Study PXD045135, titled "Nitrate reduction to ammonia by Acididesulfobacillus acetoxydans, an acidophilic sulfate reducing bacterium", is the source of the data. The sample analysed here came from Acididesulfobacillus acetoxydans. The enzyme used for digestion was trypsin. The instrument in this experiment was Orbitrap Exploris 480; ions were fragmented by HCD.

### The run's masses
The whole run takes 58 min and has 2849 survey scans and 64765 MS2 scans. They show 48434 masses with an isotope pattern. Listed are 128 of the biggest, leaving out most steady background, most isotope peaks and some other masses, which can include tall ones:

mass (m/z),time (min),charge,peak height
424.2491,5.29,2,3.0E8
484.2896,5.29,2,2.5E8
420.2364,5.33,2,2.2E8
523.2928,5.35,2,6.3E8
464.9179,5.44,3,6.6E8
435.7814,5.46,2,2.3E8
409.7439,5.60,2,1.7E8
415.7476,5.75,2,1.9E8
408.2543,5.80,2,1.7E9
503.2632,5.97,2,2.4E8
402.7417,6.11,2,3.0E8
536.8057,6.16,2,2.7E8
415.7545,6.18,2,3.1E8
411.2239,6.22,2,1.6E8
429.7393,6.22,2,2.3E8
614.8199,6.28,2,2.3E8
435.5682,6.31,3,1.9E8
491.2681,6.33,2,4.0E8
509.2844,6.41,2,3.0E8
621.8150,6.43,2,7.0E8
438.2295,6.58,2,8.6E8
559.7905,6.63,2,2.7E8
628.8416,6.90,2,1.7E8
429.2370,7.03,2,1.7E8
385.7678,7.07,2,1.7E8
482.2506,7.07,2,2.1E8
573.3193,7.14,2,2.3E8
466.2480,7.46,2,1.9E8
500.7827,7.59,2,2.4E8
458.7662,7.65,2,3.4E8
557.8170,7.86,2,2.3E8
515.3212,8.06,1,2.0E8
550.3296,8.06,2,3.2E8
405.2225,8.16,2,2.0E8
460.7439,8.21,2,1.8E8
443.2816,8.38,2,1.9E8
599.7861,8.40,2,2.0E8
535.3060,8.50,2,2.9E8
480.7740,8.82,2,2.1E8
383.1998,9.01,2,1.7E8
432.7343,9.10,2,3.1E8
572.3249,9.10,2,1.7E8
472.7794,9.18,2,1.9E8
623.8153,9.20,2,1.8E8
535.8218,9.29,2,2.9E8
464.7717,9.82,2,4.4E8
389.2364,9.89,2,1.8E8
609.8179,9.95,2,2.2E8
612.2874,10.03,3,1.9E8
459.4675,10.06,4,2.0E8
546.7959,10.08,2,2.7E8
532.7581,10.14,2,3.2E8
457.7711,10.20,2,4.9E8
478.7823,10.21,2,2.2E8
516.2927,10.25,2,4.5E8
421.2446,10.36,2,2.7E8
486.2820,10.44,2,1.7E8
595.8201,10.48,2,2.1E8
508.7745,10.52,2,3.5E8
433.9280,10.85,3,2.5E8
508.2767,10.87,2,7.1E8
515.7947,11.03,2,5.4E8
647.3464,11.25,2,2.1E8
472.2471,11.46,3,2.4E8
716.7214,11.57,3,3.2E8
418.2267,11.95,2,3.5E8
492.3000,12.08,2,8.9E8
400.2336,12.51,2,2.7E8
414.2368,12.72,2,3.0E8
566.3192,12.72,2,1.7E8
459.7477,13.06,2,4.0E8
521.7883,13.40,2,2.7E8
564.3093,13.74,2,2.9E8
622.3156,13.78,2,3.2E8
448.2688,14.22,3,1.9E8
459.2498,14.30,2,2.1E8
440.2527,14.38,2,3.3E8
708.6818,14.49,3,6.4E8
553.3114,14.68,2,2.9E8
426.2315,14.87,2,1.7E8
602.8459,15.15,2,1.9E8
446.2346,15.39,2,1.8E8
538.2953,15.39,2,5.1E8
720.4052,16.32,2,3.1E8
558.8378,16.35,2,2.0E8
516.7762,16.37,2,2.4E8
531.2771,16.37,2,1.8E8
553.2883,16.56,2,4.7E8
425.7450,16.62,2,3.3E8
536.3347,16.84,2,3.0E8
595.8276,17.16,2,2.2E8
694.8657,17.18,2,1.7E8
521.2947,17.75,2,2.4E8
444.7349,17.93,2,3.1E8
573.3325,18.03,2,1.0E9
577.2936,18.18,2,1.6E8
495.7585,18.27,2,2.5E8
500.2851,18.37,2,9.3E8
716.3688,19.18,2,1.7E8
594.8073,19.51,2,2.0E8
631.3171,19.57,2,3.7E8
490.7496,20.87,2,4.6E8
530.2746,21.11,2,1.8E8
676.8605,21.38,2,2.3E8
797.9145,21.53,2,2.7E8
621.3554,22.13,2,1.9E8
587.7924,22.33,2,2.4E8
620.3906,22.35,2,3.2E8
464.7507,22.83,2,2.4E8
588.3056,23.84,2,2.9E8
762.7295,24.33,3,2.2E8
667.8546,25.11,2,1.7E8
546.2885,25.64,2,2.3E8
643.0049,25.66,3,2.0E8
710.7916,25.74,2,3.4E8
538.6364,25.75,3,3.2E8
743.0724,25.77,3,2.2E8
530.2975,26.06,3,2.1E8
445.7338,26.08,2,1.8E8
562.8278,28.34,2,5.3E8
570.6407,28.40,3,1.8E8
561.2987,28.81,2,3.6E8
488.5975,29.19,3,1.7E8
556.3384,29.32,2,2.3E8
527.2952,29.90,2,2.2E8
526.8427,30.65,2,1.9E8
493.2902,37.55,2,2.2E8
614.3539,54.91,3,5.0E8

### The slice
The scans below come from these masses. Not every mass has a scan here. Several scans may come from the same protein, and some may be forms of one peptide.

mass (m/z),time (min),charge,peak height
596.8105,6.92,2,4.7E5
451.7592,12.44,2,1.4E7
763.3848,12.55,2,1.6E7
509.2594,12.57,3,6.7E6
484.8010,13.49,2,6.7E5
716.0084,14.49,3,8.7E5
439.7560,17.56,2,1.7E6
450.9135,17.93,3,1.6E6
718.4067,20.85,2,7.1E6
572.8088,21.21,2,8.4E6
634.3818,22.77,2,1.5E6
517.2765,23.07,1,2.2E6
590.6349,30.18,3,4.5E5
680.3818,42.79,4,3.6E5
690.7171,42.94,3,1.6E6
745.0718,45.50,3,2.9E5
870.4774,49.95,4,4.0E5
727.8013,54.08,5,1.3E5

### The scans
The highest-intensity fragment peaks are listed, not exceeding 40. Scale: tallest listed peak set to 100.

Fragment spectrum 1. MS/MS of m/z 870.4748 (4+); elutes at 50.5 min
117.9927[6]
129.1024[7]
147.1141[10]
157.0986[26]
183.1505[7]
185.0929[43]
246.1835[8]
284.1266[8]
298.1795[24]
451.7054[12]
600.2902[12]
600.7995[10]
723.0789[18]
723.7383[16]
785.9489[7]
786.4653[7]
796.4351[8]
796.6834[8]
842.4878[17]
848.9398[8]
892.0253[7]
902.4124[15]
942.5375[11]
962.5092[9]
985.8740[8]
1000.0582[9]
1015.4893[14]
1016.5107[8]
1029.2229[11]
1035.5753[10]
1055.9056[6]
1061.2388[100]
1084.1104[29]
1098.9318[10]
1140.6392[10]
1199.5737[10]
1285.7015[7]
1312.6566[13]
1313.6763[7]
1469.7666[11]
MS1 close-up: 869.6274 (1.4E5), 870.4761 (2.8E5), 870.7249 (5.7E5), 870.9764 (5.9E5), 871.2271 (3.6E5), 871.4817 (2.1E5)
First choice: SPLPEAGRFEDIPADTVLTAIGEQVDRELLVK
Reliability: 90%
From: Selenate reductase, YgfK subunit (DEACI_0297, A0A8S0Y4I8)
Fragment ions:
147.1141,y1
246.1835,y2
1285.7015,y11
785.9489,y14 2+
842.4878,y15 2+
892.0253,y16 2+
942.5375,y17 2+
1000.0582,y18 2+
1035.5753,y19 2+
1084.1104,y20 2+
723.0789,y20 3+
1140.6392,y21 2+
985.8740,y27 3+
1061.2388,y29 3+
1098.9318,y30 3+
185.0929,b2
298.1795,b3
1199.5737,b11
600.2902,b11 2+
1312.6566,b12
129.1024,y1-H2O
1469.7666,y27-NH3 2+
157.0986,a2
284.1266,int(PAD)

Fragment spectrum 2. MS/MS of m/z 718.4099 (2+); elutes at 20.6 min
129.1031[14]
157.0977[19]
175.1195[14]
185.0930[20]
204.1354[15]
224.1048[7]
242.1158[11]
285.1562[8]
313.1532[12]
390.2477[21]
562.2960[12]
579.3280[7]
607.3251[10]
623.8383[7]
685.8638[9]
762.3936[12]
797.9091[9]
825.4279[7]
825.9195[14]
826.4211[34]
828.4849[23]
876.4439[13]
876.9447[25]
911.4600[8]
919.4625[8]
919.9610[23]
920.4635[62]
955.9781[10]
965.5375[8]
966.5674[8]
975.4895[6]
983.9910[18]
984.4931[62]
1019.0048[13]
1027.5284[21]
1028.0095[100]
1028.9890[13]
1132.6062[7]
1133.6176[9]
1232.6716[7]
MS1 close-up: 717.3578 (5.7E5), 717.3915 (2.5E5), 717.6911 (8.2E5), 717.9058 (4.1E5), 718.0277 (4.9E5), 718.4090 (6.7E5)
First choice: no reliable match

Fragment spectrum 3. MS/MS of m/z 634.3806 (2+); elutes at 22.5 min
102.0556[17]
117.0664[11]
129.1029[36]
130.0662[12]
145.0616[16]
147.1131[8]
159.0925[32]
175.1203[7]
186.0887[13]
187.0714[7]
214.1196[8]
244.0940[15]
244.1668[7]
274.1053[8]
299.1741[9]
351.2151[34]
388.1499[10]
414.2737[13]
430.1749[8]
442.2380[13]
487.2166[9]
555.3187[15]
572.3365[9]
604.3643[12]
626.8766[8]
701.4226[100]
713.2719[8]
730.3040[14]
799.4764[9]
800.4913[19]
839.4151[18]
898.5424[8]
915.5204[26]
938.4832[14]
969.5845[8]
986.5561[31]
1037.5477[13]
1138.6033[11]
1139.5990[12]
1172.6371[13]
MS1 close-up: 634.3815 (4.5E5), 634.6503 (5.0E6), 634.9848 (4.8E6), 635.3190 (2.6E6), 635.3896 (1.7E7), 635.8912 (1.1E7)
First choice: ANIAVQVSAPGLK
Reliability: 90%
From: Selenate reductase, YgfK subunit (DEACI_0297, A0A8S0Y4I8)
Fragment ions:
147.1131,y1
414.2737,y4
572.3365,y6
799.4764,y8
898.5424,y9
969.5845,y10
186.0887,b2
299.1741,b3
129.1029,y1-H2O
555.3187,y6-NH3
Probable second peptide in the scan: SGENVNEWADVPSEKLK/3 at m/z 634.65, with b2 145.0616, b3 274.1053, b4 388.1499, b5 487.2166, y6 701.4226, b7 730.3040, y7 800.4913, y8 915.5204, y9 986.5561, y10 1172.6371

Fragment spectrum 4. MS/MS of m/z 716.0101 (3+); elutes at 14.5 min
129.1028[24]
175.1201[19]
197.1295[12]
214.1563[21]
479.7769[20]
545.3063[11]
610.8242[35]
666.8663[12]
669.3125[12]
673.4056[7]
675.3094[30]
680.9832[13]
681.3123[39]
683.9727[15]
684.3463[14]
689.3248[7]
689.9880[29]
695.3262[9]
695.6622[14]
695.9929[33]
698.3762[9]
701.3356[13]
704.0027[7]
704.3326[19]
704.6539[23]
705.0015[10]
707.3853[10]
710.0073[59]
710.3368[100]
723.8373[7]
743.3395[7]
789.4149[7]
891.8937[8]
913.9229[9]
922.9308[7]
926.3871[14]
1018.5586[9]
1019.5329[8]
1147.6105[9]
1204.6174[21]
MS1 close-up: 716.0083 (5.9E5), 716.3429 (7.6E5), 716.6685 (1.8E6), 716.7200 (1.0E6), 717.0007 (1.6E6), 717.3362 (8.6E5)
First choice: no peptide assigned

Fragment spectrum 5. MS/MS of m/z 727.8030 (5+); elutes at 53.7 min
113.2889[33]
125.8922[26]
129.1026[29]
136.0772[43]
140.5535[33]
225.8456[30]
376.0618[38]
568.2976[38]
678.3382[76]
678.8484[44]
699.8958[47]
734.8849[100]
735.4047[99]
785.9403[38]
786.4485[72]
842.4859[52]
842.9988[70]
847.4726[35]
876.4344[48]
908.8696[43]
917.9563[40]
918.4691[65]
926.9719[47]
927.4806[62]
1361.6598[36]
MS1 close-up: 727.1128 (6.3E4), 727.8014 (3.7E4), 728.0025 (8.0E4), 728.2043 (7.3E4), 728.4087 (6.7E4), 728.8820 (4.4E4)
Against scan 1, the neutral mass is about 156.11 Da heavier. Recurring here: scan 1's y14 2+ and y15 2+. Moved by the same mass, divided by the ion's charge: that scan's b11 2+ to 678.3382 (b12 2+ here).
First choice: RSPLPEAGRFEDIPADTVLTAIGEQVDRELLVK
Reliability: 60%
Alternatives: other, 40%
From: Selenate reductase, YgfK subunit (DEACI_0297, A0A8S0Y4I8), if the peptide is right
Fragment ions:
699.8958,y12 2+
785.9403,y14 2+
842.4859,y15 2+
678.3382,b12 2+
734.8849,b13 2+
876.4344,b16 2+
926.9719,b17 2+
129.1026,y1-H2O
917.9563,b17-H2O 2+
786.4485,y14 2+ iso1
927.4806,b17 2+ iso1

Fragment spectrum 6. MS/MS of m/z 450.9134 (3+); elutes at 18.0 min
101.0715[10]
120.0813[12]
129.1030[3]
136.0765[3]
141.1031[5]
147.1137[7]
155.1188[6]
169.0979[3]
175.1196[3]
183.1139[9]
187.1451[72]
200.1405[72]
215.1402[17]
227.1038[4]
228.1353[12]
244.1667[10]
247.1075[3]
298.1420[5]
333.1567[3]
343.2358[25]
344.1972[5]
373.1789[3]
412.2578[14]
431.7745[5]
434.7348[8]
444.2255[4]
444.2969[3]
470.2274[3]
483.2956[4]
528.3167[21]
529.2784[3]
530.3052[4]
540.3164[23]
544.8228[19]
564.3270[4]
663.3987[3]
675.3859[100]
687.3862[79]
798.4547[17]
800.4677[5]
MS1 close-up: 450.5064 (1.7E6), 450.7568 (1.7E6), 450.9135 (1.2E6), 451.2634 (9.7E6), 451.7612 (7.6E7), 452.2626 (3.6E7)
First choice: QYPAEVVNFRK
Reliability: 90%
From: ATP-grasp 4 super protein (DEACI_2861, A0A8S0X6B1)
Fragment ions:
147.1137,y1
564.3270,y4
663.3987,y5
530.3052,y9 2+
129.1030,y1-H2O
101.0715,a1
120.0813,imm F
136.0765,imm Y

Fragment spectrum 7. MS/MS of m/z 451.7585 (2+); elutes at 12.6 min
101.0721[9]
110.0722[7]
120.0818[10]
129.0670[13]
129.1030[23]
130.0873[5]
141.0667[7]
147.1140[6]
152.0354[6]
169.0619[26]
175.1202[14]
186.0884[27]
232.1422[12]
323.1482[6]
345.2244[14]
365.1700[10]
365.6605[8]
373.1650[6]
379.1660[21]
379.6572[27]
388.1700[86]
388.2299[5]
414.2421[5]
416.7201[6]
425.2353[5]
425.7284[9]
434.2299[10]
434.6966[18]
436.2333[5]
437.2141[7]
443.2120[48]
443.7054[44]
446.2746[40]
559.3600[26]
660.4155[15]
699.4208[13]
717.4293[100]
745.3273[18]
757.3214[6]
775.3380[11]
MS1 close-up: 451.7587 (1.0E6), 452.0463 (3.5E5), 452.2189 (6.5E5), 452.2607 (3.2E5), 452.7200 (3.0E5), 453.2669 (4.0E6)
First choice: GQGTLTLGR
Reliability: 99%
From: Selenate reductase, YgfK subunit (DEACI_0297, A0A8S0Y4I8)
Fragment ions:
175.1202,y1
232.1422,y2
345.2244,y3
446.2746,y4
559.3600,y5
717.4293,y7
186.0884,b2
699.4208,y7-H2O
414.2421,y8-H2O 2+
169.0619,b2-NH3
101.0721,imm Q

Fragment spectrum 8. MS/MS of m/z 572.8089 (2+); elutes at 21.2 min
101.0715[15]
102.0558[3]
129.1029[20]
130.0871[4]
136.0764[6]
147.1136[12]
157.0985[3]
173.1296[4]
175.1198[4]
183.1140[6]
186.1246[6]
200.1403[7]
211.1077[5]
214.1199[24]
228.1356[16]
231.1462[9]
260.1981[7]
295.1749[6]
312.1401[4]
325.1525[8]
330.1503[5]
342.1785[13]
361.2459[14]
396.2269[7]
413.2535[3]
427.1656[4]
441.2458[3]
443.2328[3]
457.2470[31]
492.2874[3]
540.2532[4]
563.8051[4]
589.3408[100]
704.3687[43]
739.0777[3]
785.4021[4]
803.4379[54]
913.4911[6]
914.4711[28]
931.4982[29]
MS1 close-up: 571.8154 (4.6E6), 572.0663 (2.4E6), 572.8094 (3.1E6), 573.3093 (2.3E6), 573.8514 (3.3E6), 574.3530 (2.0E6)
First choice: GGVQVDPMTLK
Reliability: 99%
From: Selenate reductase, YgfK subunit (DEACI_0297, A0A8S0Y4I8)
Fragment ions:
147.1136,y1
260.1981,y2
361.2459,y3
492.2874,y4
589.3408,y5
295.1749,y5 2+
704.3687,y6
803.4379,y7
931.4982,y8
214.1199,b3
342.1785,b4
441.2458,b5
129.1029,y1-H2O
130.0871,y1-NH3
913.4911,y8-H2O
914.4711,y8-NH3
457.2470,y8-H2O 2+
325.1525,b4-NH3
186.1246,a3
413.2535,a5
563.8051,parent-H2O 2+
157.0985,int(GV)
200.1403,int(VQ-CO)
228.1356,int(VQ)
312.1401,int(PMT-H2O)
330.1503,int(PMT)
443.2328,int(PMTL)
101.0715,imm Q

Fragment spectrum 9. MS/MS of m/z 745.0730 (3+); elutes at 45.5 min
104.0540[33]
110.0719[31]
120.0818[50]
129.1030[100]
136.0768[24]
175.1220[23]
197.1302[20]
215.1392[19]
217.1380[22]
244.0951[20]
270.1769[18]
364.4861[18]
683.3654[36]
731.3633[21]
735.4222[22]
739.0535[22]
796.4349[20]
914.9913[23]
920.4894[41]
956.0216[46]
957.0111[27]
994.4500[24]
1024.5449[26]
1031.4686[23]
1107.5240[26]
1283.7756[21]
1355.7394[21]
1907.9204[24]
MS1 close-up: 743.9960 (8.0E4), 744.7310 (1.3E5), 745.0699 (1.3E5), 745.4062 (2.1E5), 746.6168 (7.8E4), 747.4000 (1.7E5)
First choice: unidentified

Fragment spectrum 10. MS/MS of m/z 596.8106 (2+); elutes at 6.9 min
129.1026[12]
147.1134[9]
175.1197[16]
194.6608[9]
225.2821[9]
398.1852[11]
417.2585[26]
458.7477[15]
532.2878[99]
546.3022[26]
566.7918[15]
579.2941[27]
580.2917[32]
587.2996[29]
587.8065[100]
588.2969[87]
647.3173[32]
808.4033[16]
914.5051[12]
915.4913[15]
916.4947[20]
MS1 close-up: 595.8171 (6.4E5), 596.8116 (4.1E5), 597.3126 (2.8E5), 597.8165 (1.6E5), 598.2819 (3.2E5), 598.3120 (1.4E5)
First choice: EVRFDEKGGR
Reliability: 99%
From: Selenate reductase, YgfK subunit (DEACI_0297, A0A8S0Y4I8)
Fragment ions:
175.1197,y1
417.2585,y4
546.3022,y5
808.4033,y7
532.2878,b4
647.3173,b5
587.8065,parent-H2O 2+
588.2969,parent-NH3 2+

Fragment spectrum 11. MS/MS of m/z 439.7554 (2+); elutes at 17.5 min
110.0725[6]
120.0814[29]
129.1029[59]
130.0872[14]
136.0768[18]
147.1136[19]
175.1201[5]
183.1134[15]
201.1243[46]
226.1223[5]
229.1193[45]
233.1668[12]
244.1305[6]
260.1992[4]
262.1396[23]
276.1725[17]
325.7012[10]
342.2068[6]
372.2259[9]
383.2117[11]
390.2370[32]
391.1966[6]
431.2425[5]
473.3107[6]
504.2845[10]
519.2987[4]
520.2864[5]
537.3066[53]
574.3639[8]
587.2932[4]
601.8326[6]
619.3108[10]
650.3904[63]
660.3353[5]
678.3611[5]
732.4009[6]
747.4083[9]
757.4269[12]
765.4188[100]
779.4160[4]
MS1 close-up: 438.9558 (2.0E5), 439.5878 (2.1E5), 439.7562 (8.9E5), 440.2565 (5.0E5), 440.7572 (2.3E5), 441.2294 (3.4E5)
First choice: LDLFKDK
Reliability: 99%
From: ATP-grasp 4 super protein (DEACI_2861, A0A8S0X6B1)
Fragment ions:
147.1136,y1
262.1396,y2
390.2370,y3
537.3066,y4
650.3904,y5
325.7012,y5 2+
765.4188,y6
383.2117,y6 2+
229.1193,b2
342.2068,b3
732.4009,b6
129.1029,y1-H2O
130.0872,y1-NH3
244.1305,y2-H2O
372.2259,y3-H2O
519.2987,y4-H2O
747.4083,y6-H2O
201.1243,a2
431.2425,parent-NH3 2+
276.1725,int(FK)
391.1966,int(FKD)
504.2845,int(DLFK)
120.0814,imm F

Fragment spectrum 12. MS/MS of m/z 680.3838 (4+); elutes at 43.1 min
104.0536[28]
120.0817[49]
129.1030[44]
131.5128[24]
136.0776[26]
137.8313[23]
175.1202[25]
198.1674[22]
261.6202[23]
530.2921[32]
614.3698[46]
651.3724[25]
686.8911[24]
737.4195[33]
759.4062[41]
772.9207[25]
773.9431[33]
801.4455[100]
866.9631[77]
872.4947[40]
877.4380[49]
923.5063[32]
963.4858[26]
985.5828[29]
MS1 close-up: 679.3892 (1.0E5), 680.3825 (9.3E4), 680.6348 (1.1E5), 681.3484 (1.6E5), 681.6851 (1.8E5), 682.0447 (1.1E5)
First choice: unidentified

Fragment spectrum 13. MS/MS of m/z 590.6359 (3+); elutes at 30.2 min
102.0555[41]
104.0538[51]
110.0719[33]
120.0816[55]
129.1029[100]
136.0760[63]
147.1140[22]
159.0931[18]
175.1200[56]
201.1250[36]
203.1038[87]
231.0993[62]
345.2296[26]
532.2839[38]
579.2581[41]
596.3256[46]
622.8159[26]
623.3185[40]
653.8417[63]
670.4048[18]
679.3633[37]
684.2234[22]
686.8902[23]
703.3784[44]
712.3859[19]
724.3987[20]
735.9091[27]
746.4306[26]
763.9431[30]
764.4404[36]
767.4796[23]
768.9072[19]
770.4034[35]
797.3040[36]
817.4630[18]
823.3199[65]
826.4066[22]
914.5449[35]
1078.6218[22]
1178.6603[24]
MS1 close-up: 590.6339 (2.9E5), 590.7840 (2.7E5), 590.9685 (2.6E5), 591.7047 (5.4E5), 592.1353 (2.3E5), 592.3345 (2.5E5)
First choice: TETEMTYFLEHLKK
Reliability: 90%
From: histidine kinase (DEACI_2842, A0A8S0W8X4)
Fragment ions:
147.1140,y1
767.4796,y6
914.5449,y7
1178.6603,y9
770.4034,y12 2+
231.0993,b2
129.1029,y1-H2O
826.4066,y13-NH3 2+
203.1038,a2
102.0555,imm E
104.0538,imm M
110.0719,imm H
120.0816,imm F
136.0760,imm Y

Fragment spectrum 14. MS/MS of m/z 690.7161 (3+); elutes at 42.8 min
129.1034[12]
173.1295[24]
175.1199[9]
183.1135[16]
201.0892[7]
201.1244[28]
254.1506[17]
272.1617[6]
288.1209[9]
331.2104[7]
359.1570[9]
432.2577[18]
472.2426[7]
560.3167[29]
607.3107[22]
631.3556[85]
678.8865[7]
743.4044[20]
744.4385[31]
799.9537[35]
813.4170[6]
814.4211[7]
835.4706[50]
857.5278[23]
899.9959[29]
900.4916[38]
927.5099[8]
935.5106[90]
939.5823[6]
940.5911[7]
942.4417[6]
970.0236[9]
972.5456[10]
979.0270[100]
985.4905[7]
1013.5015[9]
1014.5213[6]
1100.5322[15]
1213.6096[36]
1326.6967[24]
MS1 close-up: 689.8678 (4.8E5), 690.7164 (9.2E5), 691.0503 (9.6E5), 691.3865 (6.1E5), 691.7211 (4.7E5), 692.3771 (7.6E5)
First choice: ISAEAIERDLDLIAQTGVR
Reliability: 99%
From: Selenate reductase, YgfK subunit (DEACI_0297, A0A8S0Y4I8)
Fragment ions:
175.1199,y1
331.2104,y3
432.2577,y4
560.3167,y5
631.3556,y6
744.4385,y7
857.5278,y8
972.5456,y9
678.8865,y12 2+
743.4044,y13 2+
799.9537,y14 2+
835.4706,y15 2+
899.9959,y16 2+
935.5106,y17 2+
979.0270,y18 2+
201.1244,b2
272.1617,b3
472.2426,b5
985.4905,b9
1213.6096,b11
607.3107,b11 2+
1326.6967,b12
970.0236,y18-H2O 2+
183.1135,b2-H2O
254.1506,b3-H2O
173.1295,a2
201.0892,int(AE)
288.1209,int(SAE)
359.1570,int(SAEA)
900.4916,y16 2+ iso1

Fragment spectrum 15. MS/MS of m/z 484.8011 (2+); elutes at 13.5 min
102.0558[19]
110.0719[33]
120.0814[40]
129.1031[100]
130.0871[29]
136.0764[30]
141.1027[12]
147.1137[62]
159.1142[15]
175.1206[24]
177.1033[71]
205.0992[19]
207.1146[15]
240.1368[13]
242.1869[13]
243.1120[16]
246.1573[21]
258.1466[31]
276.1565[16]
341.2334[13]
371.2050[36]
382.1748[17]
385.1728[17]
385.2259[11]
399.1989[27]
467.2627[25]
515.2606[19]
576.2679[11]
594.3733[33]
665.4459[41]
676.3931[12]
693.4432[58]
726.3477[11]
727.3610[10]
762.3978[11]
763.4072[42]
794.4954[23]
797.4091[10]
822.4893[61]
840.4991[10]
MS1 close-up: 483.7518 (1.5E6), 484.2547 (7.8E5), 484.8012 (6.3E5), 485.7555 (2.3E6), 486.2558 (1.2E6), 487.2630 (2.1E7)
First choice: ALRVPGVEK
Reliability: 98%
From: Selenate reductase, YgfK subunit (DEACI_0297, A0A8S0Y4I8)
Fragment ions:
147.1137,y1
276.1565,y2
341.2334,b3
594.3733,b6
693.4432,b7
822.4893,b8
129.1031,y1-H2O
130.0871,y1-NH3
258.1466,y2-H2O
665.4459,a7
794.4954,a8
102.0558,imm E

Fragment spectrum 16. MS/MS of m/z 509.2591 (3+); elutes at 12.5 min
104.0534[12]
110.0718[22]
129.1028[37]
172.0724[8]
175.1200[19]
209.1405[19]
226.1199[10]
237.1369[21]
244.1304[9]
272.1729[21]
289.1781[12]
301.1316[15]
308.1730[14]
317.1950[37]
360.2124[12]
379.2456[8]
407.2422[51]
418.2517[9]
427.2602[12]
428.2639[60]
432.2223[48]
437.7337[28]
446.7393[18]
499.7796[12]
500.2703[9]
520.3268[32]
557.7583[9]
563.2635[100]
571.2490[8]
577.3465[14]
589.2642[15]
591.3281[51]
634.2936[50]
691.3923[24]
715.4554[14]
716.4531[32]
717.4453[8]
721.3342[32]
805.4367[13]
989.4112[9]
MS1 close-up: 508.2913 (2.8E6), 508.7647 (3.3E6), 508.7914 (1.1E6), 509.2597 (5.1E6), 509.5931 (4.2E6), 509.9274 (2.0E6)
First choice: HVAVIGGGNSAMDAAR
Reliability: 99%
From: Selenate reductase, YgfK subunit (DEACI_0297, A0A8S0Y4I8)
Fragment ions:
175.1200,y1
317.1950,y3
432.2223,y4
563.2635,y5
721.3342,y7
237.1369,b2
308.1730,b3
407.2422,b4
520.3268,b5
577.3465,b6
289.1781,b6 2+
691.3923,b8
805.4367,b9
446.7393,b10 2+
989.4112,y11-NH3
437.7337,b10-H2O 2+
209.1405,a2
379.2456,a4
172.0724,int(GN)
104.0534,imm M
110.0718,imm H

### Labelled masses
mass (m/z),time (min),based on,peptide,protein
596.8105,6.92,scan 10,EVRFDEKGGR,"Selenate reductase, YgfK subunit (A0A8S0Y4I8)"
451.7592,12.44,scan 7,GQGTLTLGR,"Selenate reductase, YgfK subunit (A0A8S0Y4I8)"
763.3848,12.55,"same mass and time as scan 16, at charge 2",HVAVIGGGNSAMDAAR,"Selenate reductase, YgfK subunit (A0A8S0Y4I8)"
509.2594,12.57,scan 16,HVAVIGGGNSAMDAAR,"Selenate reductase, YgfK subunit (A0A8S0Y4I8)"
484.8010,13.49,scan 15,ALRVPGVEK,"Selenate reductase, YgfK subunit (A0A8S0Y4I8)"
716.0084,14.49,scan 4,no label,-
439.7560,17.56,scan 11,LDLFKDK,ATP-grasp 4 super protein (A0A8S0X6B1)
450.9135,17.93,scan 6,QYPAEVVNFRK,ATP-grasp 4 super protein (A0A8S0X6B1)
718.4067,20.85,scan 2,no label,-
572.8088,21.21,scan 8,GGVQVDPMTLK,"Selenate reductase, YgfK subunit (A0A8S0Y4I8)"
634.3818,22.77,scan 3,ANIAVQVSAPGLK,"Selenate reductase, YgfK subunit (A0A8S0Y4I8)"
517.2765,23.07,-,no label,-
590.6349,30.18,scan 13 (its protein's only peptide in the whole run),TETEMTYFLEHLKK,histidine kinase (A0A8S0W8X4) (rests on one peptide)
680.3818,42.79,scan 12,no label,-
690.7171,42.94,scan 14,ISAEAIERDLDLIAQTGVR,"Selenate reductase, YgfK subunit (A0A8S0Y4I8)"
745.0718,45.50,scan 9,no label,-
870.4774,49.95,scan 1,SPLPEAGRFEDIPADTVLTAIGEQVDRELLVK,"Selenate reductase, YgfK subunit (A0A8S0Y4I8)"
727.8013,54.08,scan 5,RSPLPEAGRFEDIPADTVLTAIGEQVDRELLVK (uncertain),"Selenate reductase, YgfK subunit (A0A8S0Y4I8), if the peptide is right"

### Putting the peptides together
- Scans 1, 3, 7, 8, 10, 14, 15 and 16: 8 peptides of Selenate reductase, YgfK subunit (DEACI_0297, A0A8S0Y4I8). These scans cover residues 605-623, 679-703, 705-713, 773-804, 813-823, 944-956 and 1027-1036 of its 1058 residues. Scan 5 may belong here too.
- Scans 6 and 11: 2 peptides of ATP-grasp 4 super protein (DEACI_2861, A0A8S0X6B1). These scans cover residues 82-88 and 163-173 of its 395 residues.